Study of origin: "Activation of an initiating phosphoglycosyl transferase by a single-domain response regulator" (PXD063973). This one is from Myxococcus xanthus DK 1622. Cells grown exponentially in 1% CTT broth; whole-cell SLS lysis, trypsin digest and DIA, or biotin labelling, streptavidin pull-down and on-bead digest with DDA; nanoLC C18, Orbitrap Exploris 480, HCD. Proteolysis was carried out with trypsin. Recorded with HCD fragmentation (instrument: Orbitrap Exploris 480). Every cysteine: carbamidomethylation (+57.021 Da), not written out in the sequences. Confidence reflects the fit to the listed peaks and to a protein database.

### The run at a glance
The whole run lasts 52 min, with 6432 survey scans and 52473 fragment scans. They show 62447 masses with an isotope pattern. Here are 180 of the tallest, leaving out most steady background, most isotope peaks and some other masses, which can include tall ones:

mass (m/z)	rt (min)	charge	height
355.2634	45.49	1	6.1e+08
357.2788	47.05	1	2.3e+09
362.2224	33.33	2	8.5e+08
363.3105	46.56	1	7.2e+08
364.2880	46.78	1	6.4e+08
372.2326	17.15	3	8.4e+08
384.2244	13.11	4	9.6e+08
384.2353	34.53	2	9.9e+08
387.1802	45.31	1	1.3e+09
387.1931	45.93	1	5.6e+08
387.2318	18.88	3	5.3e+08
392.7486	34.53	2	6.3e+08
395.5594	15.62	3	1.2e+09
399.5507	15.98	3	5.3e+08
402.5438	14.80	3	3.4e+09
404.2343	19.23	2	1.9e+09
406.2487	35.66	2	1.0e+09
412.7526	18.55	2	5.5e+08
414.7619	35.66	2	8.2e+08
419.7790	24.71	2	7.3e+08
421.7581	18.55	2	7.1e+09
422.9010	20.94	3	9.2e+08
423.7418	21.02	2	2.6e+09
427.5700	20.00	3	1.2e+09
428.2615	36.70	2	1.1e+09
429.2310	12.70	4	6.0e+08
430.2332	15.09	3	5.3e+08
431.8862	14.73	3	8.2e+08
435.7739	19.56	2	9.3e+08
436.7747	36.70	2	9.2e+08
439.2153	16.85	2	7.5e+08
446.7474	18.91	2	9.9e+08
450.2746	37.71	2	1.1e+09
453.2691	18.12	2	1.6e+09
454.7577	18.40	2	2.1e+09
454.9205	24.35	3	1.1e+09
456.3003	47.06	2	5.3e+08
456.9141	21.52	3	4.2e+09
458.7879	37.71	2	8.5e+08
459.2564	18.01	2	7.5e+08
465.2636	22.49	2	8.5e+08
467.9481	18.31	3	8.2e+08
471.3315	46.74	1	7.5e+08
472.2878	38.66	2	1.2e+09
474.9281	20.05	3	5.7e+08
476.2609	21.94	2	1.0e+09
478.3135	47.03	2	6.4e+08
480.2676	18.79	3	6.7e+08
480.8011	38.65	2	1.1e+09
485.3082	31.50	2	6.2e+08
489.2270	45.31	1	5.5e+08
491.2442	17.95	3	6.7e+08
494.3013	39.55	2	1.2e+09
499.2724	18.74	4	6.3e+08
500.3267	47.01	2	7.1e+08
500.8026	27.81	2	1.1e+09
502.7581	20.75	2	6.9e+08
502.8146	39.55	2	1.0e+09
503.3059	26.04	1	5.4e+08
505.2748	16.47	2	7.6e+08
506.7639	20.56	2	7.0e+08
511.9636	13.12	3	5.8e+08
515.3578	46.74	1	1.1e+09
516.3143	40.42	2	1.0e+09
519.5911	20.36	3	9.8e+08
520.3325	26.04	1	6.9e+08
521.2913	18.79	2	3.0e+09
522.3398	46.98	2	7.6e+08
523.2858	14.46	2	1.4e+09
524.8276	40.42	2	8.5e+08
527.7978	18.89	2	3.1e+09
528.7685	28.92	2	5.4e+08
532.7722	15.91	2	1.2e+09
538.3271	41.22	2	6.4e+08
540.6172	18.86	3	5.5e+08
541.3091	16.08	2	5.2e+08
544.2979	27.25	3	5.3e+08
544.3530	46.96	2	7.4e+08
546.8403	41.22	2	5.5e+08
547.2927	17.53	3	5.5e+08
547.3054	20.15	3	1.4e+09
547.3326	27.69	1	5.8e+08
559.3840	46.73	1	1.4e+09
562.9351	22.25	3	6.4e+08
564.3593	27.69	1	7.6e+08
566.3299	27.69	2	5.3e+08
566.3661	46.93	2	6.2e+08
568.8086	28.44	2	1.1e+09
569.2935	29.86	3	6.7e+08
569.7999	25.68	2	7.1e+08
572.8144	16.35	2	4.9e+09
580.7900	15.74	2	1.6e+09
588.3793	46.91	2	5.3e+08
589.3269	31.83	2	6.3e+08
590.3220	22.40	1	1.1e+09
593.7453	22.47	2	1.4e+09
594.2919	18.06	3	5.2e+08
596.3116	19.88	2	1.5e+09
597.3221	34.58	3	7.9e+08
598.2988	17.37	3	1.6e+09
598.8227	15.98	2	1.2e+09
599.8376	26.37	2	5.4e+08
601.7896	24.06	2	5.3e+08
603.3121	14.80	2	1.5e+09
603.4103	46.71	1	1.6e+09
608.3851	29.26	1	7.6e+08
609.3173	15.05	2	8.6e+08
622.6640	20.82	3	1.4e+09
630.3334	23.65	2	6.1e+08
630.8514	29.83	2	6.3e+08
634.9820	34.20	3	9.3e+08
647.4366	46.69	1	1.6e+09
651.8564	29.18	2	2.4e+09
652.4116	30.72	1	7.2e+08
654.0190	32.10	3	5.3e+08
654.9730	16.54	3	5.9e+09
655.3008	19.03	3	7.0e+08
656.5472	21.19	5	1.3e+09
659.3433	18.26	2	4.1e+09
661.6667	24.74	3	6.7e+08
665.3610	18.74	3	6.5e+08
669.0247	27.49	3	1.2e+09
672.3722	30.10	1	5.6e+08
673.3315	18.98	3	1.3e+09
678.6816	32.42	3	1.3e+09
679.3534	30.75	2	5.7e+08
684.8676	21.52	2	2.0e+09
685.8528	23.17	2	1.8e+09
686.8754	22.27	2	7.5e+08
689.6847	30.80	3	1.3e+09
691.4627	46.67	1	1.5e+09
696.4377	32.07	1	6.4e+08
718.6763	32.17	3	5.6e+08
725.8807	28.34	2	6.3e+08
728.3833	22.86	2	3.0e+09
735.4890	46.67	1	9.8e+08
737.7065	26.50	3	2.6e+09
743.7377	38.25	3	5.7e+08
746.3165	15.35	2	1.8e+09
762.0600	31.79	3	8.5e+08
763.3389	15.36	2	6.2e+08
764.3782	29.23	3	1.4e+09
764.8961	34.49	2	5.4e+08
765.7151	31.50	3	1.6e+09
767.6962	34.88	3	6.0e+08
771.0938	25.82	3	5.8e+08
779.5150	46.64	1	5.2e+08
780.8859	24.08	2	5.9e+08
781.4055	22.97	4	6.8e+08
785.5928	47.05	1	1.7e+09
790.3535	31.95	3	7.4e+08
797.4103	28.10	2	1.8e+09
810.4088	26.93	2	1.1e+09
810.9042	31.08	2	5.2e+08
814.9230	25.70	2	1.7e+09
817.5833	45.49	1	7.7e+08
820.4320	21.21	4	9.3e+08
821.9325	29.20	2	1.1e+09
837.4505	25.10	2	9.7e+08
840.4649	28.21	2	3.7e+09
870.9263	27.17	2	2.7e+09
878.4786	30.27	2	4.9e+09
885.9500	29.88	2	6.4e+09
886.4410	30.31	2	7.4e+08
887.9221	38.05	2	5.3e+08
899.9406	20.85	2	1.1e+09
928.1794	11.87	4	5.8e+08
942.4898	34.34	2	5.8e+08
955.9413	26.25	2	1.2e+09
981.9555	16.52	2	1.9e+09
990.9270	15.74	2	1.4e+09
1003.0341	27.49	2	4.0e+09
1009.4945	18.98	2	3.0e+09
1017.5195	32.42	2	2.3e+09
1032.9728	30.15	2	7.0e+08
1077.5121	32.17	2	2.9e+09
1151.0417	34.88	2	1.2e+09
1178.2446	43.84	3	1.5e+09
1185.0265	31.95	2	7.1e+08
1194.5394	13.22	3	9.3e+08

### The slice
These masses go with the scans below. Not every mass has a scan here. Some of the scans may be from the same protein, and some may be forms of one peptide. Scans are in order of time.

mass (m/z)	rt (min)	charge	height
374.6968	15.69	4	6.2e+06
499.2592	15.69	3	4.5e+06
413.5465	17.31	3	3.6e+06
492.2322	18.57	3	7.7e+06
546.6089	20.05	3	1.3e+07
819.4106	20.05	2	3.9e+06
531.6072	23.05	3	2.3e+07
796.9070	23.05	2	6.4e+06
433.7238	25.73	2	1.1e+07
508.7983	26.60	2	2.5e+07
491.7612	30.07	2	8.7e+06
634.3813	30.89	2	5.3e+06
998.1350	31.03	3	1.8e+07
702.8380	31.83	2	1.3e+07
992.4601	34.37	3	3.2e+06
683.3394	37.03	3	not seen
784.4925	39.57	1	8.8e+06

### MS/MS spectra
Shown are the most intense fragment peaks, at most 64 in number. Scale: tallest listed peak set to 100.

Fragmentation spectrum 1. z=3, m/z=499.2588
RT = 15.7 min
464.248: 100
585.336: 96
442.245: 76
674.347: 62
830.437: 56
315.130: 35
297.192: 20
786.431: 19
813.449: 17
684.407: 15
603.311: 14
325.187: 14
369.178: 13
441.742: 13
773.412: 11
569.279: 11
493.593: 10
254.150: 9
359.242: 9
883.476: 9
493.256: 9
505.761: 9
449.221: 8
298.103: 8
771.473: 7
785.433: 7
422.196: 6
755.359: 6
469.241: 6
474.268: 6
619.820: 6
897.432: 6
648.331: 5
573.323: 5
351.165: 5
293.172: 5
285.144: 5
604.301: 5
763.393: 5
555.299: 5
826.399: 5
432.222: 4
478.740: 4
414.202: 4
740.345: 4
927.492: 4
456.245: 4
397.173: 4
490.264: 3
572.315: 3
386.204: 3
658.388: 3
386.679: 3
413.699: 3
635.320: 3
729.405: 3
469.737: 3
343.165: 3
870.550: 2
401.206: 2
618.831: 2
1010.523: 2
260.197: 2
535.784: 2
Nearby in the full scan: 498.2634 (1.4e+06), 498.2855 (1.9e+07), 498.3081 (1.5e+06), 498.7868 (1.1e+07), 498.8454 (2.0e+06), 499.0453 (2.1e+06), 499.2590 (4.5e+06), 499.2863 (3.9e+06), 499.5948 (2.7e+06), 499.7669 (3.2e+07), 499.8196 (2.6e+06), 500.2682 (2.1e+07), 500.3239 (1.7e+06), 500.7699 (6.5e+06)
Peptide matches:
- EKEVLAAWHQER (prob. 99%)
From: NAD dependent epimerase/dehydratase family (MXAN_0533, Q1DEX1)
Fragment ions:
| m/z | ion |
|---|---|
| 285.144 | y4++ |
| 369.178 | b3-H2O |
| 413.699 | y6++ |
| 414.202 | y3-H2O |
| 432.222 | y3 |
| 442.245 | int. LAAW |
| 449.221 | y7++ |
| 456.245 | y11+++ |
| 464.248 | b8++ |
| 493.256 | parent-H2O+++ |
| 493.593 | parent-NH3+++ |
| 505.761 | y8++ |
| 555.299 | y9++ |
| 569.279 | y4 |
| 619.820 | y10++ |
| 755.359 | y5 |
| 826.399 | y6 |
| 897.432 | y7 |
| 927.492 | b8 |
| 1010.523 | y8 |
Probably mixed in: ANEVPEAIR, 2+, precursor 499.77. Ions: b3 315.130, y3 359.242, y5 585.336, y6 684.407, y7 813.449

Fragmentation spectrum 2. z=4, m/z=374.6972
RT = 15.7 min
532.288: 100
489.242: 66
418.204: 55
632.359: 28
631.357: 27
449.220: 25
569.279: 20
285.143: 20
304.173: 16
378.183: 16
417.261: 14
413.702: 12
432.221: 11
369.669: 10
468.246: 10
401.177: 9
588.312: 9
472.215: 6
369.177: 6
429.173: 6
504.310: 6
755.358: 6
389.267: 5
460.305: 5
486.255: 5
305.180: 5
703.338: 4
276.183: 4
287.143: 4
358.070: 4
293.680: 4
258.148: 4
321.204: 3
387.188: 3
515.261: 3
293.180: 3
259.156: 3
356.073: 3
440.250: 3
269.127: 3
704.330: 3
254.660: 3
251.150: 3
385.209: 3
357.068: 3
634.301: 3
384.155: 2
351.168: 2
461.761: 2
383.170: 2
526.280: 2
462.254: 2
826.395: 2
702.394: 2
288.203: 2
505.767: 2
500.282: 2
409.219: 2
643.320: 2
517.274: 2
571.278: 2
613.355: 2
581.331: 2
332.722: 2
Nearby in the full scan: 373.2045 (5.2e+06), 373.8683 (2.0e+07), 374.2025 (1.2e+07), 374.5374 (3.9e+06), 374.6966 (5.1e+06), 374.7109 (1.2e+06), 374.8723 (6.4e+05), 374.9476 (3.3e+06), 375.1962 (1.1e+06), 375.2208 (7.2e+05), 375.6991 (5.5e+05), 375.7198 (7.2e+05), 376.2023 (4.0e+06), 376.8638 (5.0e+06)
The same neutral mass as scan 1, in a different charge state and at about the same time. Shared peaks include scan 1's y3, y4, y4++, y5, y6, y6++, y7++ and y8++.
Peptide matches:
- EKEVLAAWHQER (prob. 99%)
From: NAD dependent epimerase/dehydratase family (MXAN_0533, Q1DEX1)
Fragment ions:
| m/z | ion |
|---|---|
| 258.148 | b2 |
| 285.143 | y4++ |
| 369.177 | b3-H2O |
| 369.669 | y5-NH3++ |
| 378.183 | y5++ |
| 387.188 | b3 |
| 413.702 | y6++ |
| 432.221 | y3 |
| 449.220 | y7++ |
| 468.246 | b4-H2O |
| 486.255 | b4 |
| 505.767 | y8++ |
| 569.279 | y4 |
| 581.331 | b5-H2O |
| 755.358 | y5 |
| 826.395 | y6 |
Probably mixed in: RFIDVANER, 3+, precursor 373.87. Ions: b3 417.261, y3 418.204, y4 489.242, b4 532.288, y5 588.312, b5 631.357, b6 702.394, y6 703.338

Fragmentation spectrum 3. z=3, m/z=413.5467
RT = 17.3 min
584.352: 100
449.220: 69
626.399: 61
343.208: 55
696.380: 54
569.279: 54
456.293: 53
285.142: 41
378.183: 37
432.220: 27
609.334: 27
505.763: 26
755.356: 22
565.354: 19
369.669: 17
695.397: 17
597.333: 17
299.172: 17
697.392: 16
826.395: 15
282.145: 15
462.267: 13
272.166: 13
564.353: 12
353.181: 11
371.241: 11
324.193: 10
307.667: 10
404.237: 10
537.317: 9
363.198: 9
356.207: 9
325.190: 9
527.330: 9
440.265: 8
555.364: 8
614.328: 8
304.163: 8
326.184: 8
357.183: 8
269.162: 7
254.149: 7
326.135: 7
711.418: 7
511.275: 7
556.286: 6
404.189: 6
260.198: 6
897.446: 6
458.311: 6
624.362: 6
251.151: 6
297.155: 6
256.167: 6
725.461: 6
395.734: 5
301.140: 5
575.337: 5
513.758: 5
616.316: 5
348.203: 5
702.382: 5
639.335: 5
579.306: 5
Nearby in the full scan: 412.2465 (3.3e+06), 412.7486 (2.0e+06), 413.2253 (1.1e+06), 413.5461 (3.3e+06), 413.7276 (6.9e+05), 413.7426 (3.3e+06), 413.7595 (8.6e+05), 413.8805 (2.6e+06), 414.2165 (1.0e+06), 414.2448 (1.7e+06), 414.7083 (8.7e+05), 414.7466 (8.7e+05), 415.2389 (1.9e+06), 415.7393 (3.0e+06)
Against scan 1, the neutral mass is about 257.14 Da lighter. Recurring here: scan 1's y3, y4, y4++, y5, y6, y7++ and y8++.
Peptide matches:
- EVLAAWHQER (prob. 99%)
From: NAD dependent epimerase/dehydratase family (MXAN_0533, Q1DEX1)
Fragment ions:
| m/z | ion |
|---|---|
| 256.167 | int. LAA |
| 285.142 | y4++ |
| 304.163 | y2 |
| 324.193 | b3-H2O |
| 369.669 | y5-NH3++ |
| 378.183 | y5++ |
| 432.220 | y3 |
| 449.220 | y7++ |
| 505.763 | y8++ |
| 569.279 | y4 |
| 755.356 | y5 |
| 826.395 | y6 |
Probably mixed in: TVAVIPAR, 2+, precursor 413.76. Ions: y3 343.208, y4 456.293, y5 555.364, y6 626.399

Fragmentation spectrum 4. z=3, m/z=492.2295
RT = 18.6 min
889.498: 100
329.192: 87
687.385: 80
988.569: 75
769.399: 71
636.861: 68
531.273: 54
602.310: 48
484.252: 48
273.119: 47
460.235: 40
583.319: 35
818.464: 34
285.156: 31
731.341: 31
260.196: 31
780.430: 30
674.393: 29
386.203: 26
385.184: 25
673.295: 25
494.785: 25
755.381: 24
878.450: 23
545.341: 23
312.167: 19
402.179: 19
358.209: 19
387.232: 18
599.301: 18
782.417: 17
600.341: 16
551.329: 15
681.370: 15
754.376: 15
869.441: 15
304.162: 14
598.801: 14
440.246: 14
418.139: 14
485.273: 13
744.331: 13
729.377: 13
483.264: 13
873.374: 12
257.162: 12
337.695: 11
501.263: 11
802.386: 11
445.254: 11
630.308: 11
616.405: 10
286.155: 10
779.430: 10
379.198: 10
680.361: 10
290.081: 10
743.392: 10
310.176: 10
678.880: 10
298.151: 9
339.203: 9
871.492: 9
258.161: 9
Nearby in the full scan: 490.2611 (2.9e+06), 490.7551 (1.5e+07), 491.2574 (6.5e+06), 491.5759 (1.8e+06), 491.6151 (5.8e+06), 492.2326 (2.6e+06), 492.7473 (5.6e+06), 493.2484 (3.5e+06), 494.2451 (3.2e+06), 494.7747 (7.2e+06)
Peptide matches:
- ALCEQAAEAAMPGR (prob. 90%)
From: NAD dependent epimerase/dehydratase family (MXAN_0533, Q1DEX1)
Fragment ions:
| m/z | ion |
|---|---|
| 312.167 | y3-NH3 |
| 329.192 | y3 |
| 418.139 | int. CEQ |
| 460.235 | y4 |
| 531.273 | y5 |
| 602.310 | y6 |
| 673.295 | b6 |
| 731.341 | y7 |
| 744.331 | b7 |
| 802.386 | y8 |
| 873.374 | b8 |
Probably mixed in: VTGNIVASDKVELK, 3+, precursor 491.61. Ions: y2 260.196, b5 485.273, y5 616.405, y7 818.464, y8 889.498, y9 988.569

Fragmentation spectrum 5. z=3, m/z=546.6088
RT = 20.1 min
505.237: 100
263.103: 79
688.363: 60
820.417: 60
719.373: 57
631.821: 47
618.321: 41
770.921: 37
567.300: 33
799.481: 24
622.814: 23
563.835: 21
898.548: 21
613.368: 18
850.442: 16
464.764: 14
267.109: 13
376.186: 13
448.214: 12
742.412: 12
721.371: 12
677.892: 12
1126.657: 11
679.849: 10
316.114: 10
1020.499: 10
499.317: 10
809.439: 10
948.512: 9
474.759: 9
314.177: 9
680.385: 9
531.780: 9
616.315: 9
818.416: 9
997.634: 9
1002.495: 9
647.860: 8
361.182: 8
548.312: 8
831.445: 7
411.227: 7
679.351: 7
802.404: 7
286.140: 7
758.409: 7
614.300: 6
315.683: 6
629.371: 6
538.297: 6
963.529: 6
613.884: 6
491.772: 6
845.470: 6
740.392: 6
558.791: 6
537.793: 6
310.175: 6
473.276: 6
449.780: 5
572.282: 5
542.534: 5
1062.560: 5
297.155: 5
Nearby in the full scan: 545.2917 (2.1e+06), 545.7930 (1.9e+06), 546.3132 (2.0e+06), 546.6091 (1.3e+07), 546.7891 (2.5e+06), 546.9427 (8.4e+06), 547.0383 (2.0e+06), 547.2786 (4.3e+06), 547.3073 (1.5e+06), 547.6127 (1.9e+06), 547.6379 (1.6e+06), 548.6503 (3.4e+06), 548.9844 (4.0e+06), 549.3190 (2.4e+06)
Peptide matches:
- DFLEANKTTLGSDAR (prob. 99%)
From: NAD dependent epimerase/dehydratase family (MXAN_0533, Q1DEX1)
Fragment ions:
| m/z | ion |
|---|---|
| 263.103 | b2 |
| 361.182 | y3 |
| 376.186 | b3 |
| 448.214 | y4 |
| 474.759 | y9++ |
| 531.780 | y10++ |
| 567.300 | b10++ |
| 618.321 | y6 |
| 622.814 | y12-H2O++ |
| 631.821 | y12++ |
| 679.351 | y13-H2O++ |
| 679.849 | y13-NH3++ |
| 688.363 | y13++ |
| 719.373 | y7 |
| 802.404 | y8-H2O |
| 820.417 | y8 |
| 948.512 | y9 |
| 1002.495 | b9-H2O |
| 1020.499 | b9 |
| 1062.560 | y10 |
Probably mixed in: VGEEVEVVGLRPTQK, 3+, precursor 547.31. Ions: b3 286.140, y5 629.371, y7 799.481, y8 898.548, y10 1126.657

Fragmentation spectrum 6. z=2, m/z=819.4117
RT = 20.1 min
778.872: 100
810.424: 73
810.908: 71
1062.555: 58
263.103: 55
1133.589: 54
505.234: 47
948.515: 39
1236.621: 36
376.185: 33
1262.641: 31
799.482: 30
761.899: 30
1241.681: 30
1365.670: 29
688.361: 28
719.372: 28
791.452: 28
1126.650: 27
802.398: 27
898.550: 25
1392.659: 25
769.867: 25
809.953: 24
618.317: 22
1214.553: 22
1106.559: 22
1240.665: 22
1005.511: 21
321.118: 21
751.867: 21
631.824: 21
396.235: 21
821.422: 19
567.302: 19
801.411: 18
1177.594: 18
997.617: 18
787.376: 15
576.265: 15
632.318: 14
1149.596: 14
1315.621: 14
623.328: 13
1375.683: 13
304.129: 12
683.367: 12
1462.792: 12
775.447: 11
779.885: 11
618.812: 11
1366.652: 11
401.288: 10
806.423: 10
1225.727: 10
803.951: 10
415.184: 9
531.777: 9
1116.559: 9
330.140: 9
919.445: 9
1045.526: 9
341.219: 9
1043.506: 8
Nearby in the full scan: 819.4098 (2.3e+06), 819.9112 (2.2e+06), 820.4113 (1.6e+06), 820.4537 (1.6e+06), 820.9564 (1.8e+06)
Same neutral mass as scan 5, at another charge and at about the same time. Shared peaks include that scan's b10++, y6, y7, y9, y10, y10++, y12++ and y13++.
Peptide matches:
- DFLEANKTTLGSDAR (prob. 99%)
From: NAD dependent epimerase/dehydratase family (MXAN_0533, Q1DEX1)
Fragment ions:
| m/z | ion |
|---|---|
| 263.103 | b2 |
| 376.185 | b3 |
| 505.234 | b4 |
| 531.777 | y10++ |
| 567.302 | b10++ |
| 576.265 | b5 |
| 618.317 | y6 |
| 631.824 | y12++ |
| 688.361 | y13++ |
| 719.372 | y7 |
| 761.899 | y14++ |
| 802.398 | y8-H2O |
| 810.908 | parent-NH3++ |
| 919.445 | b8 |
| 948.515 | y9 |
| 1045.526 | y10-NH3 |
| 1062.555 | y10 |
| 1116.559 | b10-NH3 |
| 1133.589 | b10 |
| 1262.641 | y12 |
| 1392.659 | b13 |

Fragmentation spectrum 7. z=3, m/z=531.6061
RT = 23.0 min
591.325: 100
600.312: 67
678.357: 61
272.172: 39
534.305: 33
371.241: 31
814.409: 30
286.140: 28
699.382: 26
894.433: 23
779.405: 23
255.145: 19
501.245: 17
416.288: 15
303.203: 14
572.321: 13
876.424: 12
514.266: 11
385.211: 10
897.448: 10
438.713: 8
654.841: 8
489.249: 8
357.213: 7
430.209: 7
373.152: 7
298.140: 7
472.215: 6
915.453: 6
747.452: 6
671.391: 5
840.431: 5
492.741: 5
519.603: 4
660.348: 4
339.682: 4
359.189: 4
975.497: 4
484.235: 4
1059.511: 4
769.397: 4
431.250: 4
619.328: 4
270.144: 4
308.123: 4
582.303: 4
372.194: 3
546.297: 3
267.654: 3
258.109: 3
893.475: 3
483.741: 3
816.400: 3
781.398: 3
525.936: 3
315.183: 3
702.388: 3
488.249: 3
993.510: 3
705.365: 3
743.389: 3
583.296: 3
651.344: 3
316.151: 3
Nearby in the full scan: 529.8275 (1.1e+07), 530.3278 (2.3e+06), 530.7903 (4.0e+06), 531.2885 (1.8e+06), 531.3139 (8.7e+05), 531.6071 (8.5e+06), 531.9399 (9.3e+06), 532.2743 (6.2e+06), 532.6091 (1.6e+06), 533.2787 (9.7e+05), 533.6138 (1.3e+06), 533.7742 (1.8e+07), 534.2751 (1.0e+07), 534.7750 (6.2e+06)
Peptide matches:
- KWDAVVDTSGYVPR (prob. 99%)
From: NAD dependent epimerase/dehydratase family (MXAN_0533, Q1DEX1)
Fragment ions:
| m/z | ion |
|---|---|
| 255.145 | y2-NH3 |
| 267.654 | y4++ |
| 272.172 | y2 |
| 286.140 | int. DAV |
| 298.140 | int. VDT-H2O |
| 308.123 | int. SGY |
| 315.183 | b2 |
| 316.151 | int. VDT |
| 339.682 | y6++ |
| 371.241 | y3 |
| 373.152 | int. WDA |
| 385.211 | int. DAVV |
| 430.209 | b3 |
| 438.713 | y8-H2O++ |
| 488.249 | y9-H2O++ |
| 492.741 | b9-H2O++ |
| 501.245 | b4 |
| 525.936 | parent-NH3+++ |
| 534.305 | y4 |
| 572.321 | a5 |
| 582.303 | y11++ |
| 591.325 | y5 |
| 600.312 | b5 |
| 660.348 | y6-H2O |
| 671.391 | a6 |
| 678.357 | y6 |
| 699.382 | b6 |
| 779.405 | y7 |
| 814.409 | b7 |
| 876.424 | y8-H2O |
| 894.433 | y8 |
| 897.448 | b8-H2O |
| 915.453 | b8 |
| 975.497 | y9-H2O |
| 993.510 | y9 |
| 1059.511 | b10 |

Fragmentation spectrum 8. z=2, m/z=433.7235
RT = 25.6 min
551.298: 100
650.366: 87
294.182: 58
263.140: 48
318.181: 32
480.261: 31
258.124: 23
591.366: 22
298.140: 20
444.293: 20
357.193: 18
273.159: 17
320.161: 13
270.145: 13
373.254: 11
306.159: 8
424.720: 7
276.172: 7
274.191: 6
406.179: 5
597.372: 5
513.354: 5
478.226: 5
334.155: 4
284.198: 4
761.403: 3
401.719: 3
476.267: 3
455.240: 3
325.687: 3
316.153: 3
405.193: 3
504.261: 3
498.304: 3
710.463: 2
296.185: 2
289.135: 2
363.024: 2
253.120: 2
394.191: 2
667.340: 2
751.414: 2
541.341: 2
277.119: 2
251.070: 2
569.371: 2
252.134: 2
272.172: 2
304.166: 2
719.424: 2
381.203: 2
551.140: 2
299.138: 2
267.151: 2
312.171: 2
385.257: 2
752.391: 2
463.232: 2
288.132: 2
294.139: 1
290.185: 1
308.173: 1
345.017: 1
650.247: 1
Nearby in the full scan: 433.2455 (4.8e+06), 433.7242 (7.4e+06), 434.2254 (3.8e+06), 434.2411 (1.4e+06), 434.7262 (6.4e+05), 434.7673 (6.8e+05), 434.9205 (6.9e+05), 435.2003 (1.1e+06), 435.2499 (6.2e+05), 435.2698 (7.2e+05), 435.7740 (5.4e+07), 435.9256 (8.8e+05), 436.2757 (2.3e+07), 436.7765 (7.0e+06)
Peptide matches:
- DTVAWFK (prob. 99%)
From: NAD dependent epimerase/dehydratase family (MXAN_0533, Q1DEX1)
Fragment ions:
| m/z | ion |
|---|---|
| 258.124 | int. AW |
| 276.172 | y2-H2O |
| 294.182 | y2 |
| 298.140 | b3-H2O |
| 306.159 | int. WF-CO |
| 316.153 | b3 |
| 325.687 | y5++ |
| 334.155 | int. WF |
| 357.193 | int. VAW |
| 405.193 | int. AWF |
| 424.720 | parent-H2O++ |
| 463.232 | y3-NH3 |
| 480.261 | y3 |
| 504.261 | int. VAWF |
| 551.298 | y4 |
| 650.366 | y5 |
| 751.414 | y6 |

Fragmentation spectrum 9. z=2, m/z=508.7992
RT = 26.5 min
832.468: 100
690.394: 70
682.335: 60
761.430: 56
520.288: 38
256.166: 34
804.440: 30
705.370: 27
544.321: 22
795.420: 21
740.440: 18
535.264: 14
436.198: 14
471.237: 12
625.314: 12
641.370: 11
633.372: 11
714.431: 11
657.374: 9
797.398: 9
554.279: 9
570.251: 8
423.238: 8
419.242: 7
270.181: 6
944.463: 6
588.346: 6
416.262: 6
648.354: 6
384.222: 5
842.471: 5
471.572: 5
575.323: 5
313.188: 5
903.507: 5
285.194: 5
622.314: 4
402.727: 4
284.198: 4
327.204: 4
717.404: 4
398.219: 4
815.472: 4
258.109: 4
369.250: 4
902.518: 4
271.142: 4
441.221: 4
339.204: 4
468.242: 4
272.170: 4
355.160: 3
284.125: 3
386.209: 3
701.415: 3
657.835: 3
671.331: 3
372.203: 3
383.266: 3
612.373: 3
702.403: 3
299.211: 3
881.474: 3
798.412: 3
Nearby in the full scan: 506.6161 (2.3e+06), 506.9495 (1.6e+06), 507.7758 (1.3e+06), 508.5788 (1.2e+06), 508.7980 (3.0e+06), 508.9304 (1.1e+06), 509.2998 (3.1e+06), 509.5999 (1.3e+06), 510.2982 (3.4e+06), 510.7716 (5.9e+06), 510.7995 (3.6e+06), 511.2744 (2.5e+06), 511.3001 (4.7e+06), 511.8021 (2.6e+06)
Peptide matches:
- ALAAGITFRP (prob. 99%)
From: NAD dependent epimerase/dehydratase family (MXAN_0533, Q1DEX1)
Fragment ions:
| m/z | ion |
|---|---|
| 256.166 | b3 |
| 272.170 | y2 |
| 313.188 | int. LAAG |
| 327.204 | b4 |
| 384.222 | b5 |
| 419.242 | y3 |
| 520.288 | y4 |
| 633.372 | y5 |
| 690.394 | y6 |
| 761.430 | y7 |
| 832.468 | y8 |

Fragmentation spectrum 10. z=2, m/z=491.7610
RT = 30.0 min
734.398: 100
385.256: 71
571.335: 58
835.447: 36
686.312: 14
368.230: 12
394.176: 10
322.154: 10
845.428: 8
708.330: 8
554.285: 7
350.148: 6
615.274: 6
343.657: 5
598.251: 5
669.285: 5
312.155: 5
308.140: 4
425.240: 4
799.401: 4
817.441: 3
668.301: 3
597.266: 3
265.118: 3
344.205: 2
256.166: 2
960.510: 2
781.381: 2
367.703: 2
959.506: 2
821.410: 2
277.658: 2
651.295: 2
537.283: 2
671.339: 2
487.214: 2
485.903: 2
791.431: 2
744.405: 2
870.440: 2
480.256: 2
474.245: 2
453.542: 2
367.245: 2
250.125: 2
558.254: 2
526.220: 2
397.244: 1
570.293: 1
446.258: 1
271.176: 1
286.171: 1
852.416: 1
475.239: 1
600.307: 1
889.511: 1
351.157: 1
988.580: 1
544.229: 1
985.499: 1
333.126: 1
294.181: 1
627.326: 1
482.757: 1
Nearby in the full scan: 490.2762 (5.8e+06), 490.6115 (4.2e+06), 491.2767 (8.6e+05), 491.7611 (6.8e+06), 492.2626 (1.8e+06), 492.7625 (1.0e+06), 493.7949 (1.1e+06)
Peptide matches:
- FTYWPLR (prob. 99%)
From: NAD dependent epimerase/dehydratase family (MXAN_0533, Q1DEX1)
Fragment ions:
| m/z | ion |
|---|---|
| 265.118 | int. TY |
| 271.176 | y2-NH3 |
| 277.658 | y4-NH3++ |
| 286.171 | y4++ |
| 322.154 | int. YW-CO |
| 350.148 | int. YW |
| 367.245 | y3-H2O |
| 367.703 | y5++ |
| 368.230 | y3-NH3 |
| 385.256 | y3 |
| 394.176 | b3-H2O |
| 482.757 | parent-H2O++ |
| 571.335 | y4 |
| 734.398 | y5 |
| 817.441 | y6-H2O |
| 835.447 | y6 |

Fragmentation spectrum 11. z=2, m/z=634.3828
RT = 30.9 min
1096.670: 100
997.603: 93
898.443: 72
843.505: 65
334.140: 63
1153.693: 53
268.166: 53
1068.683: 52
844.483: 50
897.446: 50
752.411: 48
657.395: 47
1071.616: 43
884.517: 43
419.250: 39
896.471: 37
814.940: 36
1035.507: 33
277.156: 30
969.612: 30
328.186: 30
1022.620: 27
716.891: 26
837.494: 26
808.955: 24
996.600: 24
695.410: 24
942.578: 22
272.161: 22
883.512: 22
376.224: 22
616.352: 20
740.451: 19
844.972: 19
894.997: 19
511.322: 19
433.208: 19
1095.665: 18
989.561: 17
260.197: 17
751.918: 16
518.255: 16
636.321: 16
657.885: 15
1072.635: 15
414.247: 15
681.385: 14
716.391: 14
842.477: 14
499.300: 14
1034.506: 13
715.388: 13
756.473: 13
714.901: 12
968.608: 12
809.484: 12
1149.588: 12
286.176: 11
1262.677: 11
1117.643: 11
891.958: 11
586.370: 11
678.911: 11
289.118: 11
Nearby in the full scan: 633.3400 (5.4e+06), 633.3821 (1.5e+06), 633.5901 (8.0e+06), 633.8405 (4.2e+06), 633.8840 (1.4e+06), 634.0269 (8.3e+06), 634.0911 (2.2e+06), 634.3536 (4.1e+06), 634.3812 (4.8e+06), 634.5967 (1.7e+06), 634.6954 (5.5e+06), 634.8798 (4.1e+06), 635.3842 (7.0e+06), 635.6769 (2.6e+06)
Peptide matches:
- VFNVRPGLIVGP (prob. 50%)
From: NAD dependent epimerase/dehydratase family (MXAN_0533, Q1DEX1), if the peptide is right
Fragment ions:
| m/z | ion |
|---|---|
| 272.161 | y3 |
| 616.352 | b5 |
| 695.410 | b6-H2O |
| 752.411 | b7-H2O |
| 883.512 | b8 |
| 968.608 | a9 |
| 996.600 | b9 |
| 1095.665 | b10 |

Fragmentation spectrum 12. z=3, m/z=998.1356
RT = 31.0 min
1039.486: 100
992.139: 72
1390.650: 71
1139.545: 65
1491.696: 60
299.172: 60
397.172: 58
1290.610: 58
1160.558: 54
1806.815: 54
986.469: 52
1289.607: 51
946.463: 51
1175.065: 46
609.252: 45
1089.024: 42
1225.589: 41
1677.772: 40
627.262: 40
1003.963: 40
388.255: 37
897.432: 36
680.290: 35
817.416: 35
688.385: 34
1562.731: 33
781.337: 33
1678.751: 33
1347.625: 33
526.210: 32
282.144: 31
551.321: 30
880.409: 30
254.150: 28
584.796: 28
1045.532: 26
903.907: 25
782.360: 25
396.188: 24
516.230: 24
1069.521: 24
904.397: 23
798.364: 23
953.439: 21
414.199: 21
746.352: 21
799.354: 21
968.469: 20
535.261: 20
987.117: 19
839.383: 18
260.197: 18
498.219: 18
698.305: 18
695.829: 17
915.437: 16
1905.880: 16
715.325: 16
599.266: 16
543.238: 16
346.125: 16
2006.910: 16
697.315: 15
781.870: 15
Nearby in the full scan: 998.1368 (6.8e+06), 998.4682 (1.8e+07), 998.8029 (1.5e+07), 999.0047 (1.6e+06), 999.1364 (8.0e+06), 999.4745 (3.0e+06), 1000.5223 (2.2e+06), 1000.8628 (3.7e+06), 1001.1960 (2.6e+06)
Peptide matches:
- QGLDETATVATVEDATTEDVEEHYGALK (prob. 99%)
From: NAD dependent epimerase/dehydratase family (MXAN_0533, Q1DEX1)
Fragment ions:
| m/z | ion |
|---|---|
| 260.197 | y2 |
| 282.144 | b3-NH3 |
| 299.172 | b3 |
| 346.125 | int. DET |
| 388.255 | y4 |
| 396.188 | b4-H2O |
| 397.172 | b4-NH3 |
| 414.199 | b4 |
| 526.210 | b5-NH3 |
| 543.238 | b5 |
| 551.321 | y5 |
| 627.262 | b6-NH3 |
| 688.385 | y6 |
| 695.829 | y12++ |
| 697.315 | b7-H2O |
| 698.305 | b7-NH3 |
| 715.325 | b7 |
| 746.352 | y13++ |
| 781.870 | y14++ |
| 798.364 | b8-H2O |
| 799.354 | b8-NH3 |
| 817.416 | y7 |
| 839.383 | y15++ |
| 897.432 | b9-H2O |
| 903.907 | y16++ |
| 915.437 | b9 |
| 946.463 | y8 |
| 953.439 | y17++ |
| 968.469 | b10-H2O |
| 986.469 | b10 |
| 992.139 | parent-H2O+++ |
| 1003.963 | y18++ |
| 1039.486 | y19++ |
| 1045.532 | y9 |
| 1069.521 | b11-H2O |
| 1089.024 | y20++ |
| 1139.545 | y21++ |
| 1160.558 | y10 |
| 1175.065 | y22++ |
| 1225.589 | y23++ |
| 1289.607 | y11 |
| 1290.610 | y11 isotope |
| 1347.625 | y25++ |
| 1390.650 | y12 |
| 1491.696 | y13 |
| 1562.731 | y14 |
| 1677.772 | y15 |
| 1806.815 | y16 |
| 1905.880 | y17 |
| 2006.910 | y18 |

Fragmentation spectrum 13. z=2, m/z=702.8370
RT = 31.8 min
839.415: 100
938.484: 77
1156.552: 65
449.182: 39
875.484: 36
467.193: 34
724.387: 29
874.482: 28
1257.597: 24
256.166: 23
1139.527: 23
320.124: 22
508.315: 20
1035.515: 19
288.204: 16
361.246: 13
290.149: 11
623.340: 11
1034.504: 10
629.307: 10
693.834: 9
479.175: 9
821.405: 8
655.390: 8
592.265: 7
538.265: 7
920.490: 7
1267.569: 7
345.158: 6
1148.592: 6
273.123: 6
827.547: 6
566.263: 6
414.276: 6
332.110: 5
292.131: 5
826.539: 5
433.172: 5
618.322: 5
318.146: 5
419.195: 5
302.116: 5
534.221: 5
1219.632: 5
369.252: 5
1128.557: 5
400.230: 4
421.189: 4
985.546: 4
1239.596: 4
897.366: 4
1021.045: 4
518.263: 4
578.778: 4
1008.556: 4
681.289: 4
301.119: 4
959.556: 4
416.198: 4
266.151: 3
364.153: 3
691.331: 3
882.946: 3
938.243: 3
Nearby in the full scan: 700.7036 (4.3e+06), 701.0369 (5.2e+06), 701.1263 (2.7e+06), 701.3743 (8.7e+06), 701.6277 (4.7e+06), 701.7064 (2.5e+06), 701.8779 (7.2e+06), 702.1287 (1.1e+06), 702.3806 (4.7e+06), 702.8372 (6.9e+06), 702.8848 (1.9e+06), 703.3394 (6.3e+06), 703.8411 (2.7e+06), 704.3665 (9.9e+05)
Peptide matches:
- FTW[+31.9898]VDTDFLTK (prob. 90%)
From: NAD dependent epimerase/dehydratase family (MXAN_0533, Q1DEX1)
Fragment ions:
| m/z | ion |
|---|---|
| 290.149 | int. W[+31.9898]V-CO |
| 292.131 | int. TW[+31.9898]-CO |
| 302.116 | int. TW[+31.9898]-H2O |
| 318.146 | int. W[+31.9898]V |
| 320.124 | int. TW[+31.9898] |
| 332.110 | int. DTD |
| 361.246 | y3 |
| 364.153 | int. TDF |
| 419.195 | int. TW[+31.9898]V |
| 433.172 | int. W[+31.9898]VD |
| 449.182 | b3-H2O |
| 467.193 | b3 |
| 479.175 | int. DTDF |
| 508.315 | y4 |
| 534.221 | int. TW[+31.9898]VD |
| 538.265 | a4 |
| 566.263 | b4 |
| 578.778 | y9++ |
| 623.340 | y5 |
| 629.307 | y10++ |
| 681.289 | b5 |
| 693.834 | parent-H2O++ |
| 724.387 | y6 |
| 821.405 | y7-H2O |
| 839.415 | y7 |
| 897.366 | b7 |
| 938.484 | y8 |
| 1156.552 | y9 |
| 1239.596 | y10-H2O |
| 1257.597 | y10 |

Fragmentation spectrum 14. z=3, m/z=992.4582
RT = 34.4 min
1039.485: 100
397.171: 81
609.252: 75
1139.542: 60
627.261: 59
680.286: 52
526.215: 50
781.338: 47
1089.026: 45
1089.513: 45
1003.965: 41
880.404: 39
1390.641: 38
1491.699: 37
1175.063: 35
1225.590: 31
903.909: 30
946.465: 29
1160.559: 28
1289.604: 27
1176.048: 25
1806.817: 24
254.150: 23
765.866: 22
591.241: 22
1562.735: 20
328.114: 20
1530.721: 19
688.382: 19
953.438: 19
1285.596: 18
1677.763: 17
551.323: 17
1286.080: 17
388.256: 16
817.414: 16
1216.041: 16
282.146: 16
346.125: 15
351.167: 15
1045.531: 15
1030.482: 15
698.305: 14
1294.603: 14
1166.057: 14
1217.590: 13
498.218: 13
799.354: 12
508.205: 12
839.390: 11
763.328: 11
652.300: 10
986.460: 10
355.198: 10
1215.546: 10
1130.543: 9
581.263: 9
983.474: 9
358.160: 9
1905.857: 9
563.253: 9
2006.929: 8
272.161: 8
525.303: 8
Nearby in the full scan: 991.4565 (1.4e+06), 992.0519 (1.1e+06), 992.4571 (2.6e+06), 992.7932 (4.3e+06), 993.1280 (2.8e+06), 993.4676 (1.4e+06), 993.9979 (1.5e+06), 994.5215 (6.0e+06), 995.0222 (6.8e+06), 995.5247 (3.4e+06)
Against scan 12, the neutral mass is about 17.03 Da lighter. Recurring here: scan 12's y17++, y18, y18++, y19++, y20++, y21++, y22++ and y23++. Moved by the same mass: scan 12's b3 to 282.146, b4 to 397.171, b5 to 526.215, b7 to 698.305.
Peptide matches:
- [-17.0265]-QGLDETATVATVEDATTEDVEEHYGALK (prob. 99%)
From: NAD dependent epimerase/dehydratase family (MXAN_0533, Q1DEX1)
Fragment ions:
| m/z | ion |
|---|---|
| 254.150 | a3 |
| 272.161 | int. ATV |
| 282.146 | b3 |
| 328.114 | int. DET-H2O |
| 346.125 | int. DET |
| 358.160 | int. LDE |
| 388.256 | y4 |
| 397.171 | b4 |
| 498.218 | a5 |
| 508.205 | b5-H2O |
| 526.215 | b5 |
| 551.323 | y5 |
| 609.252 | b6-H2O |
| 627.261 | b6 |
| 680.286 | b7-H2O |
| 688.382 | y6 |
| 698.305 | b7 |
| 781.338 | b8-H2O |
| 799.354 | b8 |
| 817.414 | y7 |
| 839.390 | y15++ |
| 880.404 | b9-H2O |
| 903.909 | y16++ |
| 946.465 | y8 |
| 953.438 | y17++ |
| 986.460 | parent-H2O+++ |
| 1003.965 | y18++ |
| 1030.482 | y19-H2O++ |
| 1039.485 | y19++ |
| 1045.531 | y9 |
| 1089.026 | y20++ |
| 1130.543 | y21-H2O++ |
| 1139.542 | y21++ |
| 1160.559 | y10 |
| 1166.057 | y22-H2O++ |
| 1175.063 | y22++ |
| 1225.590 | y23++ |
| 1289.604 | y11 |
| 1390.641 | y12 |
| 1491.699 | y13 |
| 1562.735 | y14 |
| 1677.763 | y15 |
| 1806.817 | y16 |
| 1905.857 | y17 |
| 2006.929 | y18 |

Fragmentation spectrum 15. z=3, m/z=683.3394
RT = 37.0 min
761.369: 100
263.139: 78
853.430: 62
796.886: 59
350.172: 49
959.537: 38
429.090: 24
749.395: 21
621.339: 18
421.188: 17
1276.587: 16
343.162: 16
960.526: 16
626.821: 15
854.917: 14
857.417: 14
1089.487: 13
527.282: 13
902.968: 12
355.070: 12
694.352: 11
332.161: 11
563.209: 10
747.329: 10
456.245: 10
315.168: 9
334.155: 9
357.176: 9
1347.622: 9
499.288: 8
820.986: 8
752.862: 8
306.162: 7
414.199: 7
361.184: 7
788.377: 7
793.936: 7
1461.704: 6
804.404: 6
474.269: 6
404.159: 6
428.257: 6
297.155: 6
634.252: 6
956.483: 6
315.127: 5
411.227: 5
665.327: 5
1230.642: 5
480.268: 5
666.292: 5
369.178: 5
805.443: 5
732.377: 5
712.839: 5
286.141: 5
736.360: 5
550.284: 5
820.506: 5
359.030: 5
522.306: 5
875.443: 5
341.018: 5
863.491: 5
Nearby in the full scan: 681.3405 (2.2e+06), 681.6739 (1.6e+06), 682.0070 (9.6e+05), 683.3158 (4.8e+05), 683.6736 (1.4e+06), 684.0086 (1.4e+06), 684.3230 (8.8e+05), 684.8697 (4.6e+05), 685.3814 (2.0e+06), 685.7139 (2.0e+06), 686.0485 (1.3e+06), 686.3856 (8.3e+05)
Peptide matches:
- GGEVLAPGDGVDPLQFIDAR, carrying a sodium ion in place of a proton (+21.982 Da) at an undetermined site (prob. 90%)
From: NAD dependent epimerase/dehydratase family (MXAN_0533, Q1DEX1)
Fragment ions:
| m/z | ion |
|---|---|
| 286.141 | int. GEV |
| 315.168 | a4 |
| 343.162 | b4 |
| 361.184 | y3 |
| 456.245 | b5 |
| 474.269 | y4 |
| 480.268 | y8++ |
| 499.288 | a6 |
| 527.282 | b6 |
| 563.209 | int. PGDGVD[+21.9819] |
| 621.339 | y5 |
| 626.821 | y11++ |
| 712.839 | y13++ |
| 732.377 | y6-NH3 |
| 749.395 | y6 |
| 752.862 | y14-NH3++ |
| 761.369 | y14++ |
| 788.377 | y15-NH3++ |
| 796.886 | y15++ |
| 853.430 | y16++ |
| 902.968 | y17++ |
| 959.537 | y8 |
| 1089.487 | b12 |

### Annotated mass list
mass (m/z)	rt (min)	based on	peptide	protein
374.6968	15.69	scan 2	EKEVLAAWHQER	NAD dependent epimerase/dehydratase family (Q1DEX1)
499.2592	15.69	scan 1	EKEVLAAWHQER	NAD dependent epimerase/dehydratase family (Q1DEX1)
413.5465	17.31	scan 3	EVLAAWHQER	NAD dependent epimerase/dehydratase family (Q1DEX1)
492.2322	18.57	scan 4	ALCEQAAEAAMPGR	NAD dependent epimerase/dehydratase family (Q1DEX1)
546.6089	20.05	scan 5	DFLEANKTTLGSDAR	NAD dependent epimerase/dehydratase family (Q1DEX1)
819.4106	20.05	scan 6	DFLEANKTTLGSDAR	NAD dependent epimerase/dehydratase family (Q1DEX1)
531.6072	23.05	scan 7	KWDAVVDTSGYVPR	NAD dependent epimerase/dehydratase family (Q1DEX1)
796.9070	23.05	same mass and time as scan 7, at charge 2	KWDAVVDTSGYVPR	NAD dependent epimerase/dehydratase family (Q1DEX1)
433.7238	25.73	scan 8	DTVAWFK	NAD dependent epimerase/dehydratase family (Q1DEX1)
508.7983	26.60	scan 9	ALAAGITFRP	NAD dependent epimerase/dehydratase family (Q1DEX1)
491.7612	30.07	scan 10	FTYWPLR	NAD dependent epimerase/dehydratase family (Q1DEX1)
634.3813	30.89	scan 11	VFNVRPGLIVGP (only a guess)	NAD dependent epimerase/dehydratase family (Q1DEX1), if the peptide is right
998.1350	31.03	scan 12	QGLDETATVATVEDATTEDVEEHYGALK	NAD dependent epimerase/dehydratase family (Q1DEX1)
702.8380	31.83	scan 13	FTW[+31.9898]VDTDFLTK	NAD dependent epimerase/dehydratase family (Q1DEX1)
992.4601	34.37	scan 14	[-17.0265]-QGLDETATVATVEDATTEDVEEHYGALK	NAD dependent epimerase/dehydratase family (Q1DEX1)
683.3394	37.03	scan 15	GGEVLAPGDGVDPLQFIDAR with a sodium ion in place of a proton (+21.982 Da); the site is not settled	NAD dependent epimerase/dehydratase family (Q1DEX1)
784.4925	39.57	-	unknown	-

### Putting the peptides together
- Scans 1, 2, 3, 4, 5, 6, 7, 8, 9, 10, 12, 13, 14 and 15: 11 peptides of NAD dependent epimerase/dehydratase family (MXAN_0533, Q1DEX1). These scans cover residues 114-127, 158-199, 218-224, 228-247, 278-303, 333-342, 349-355 and 374-385 of its 391 residues. Scan 11 may belong here too.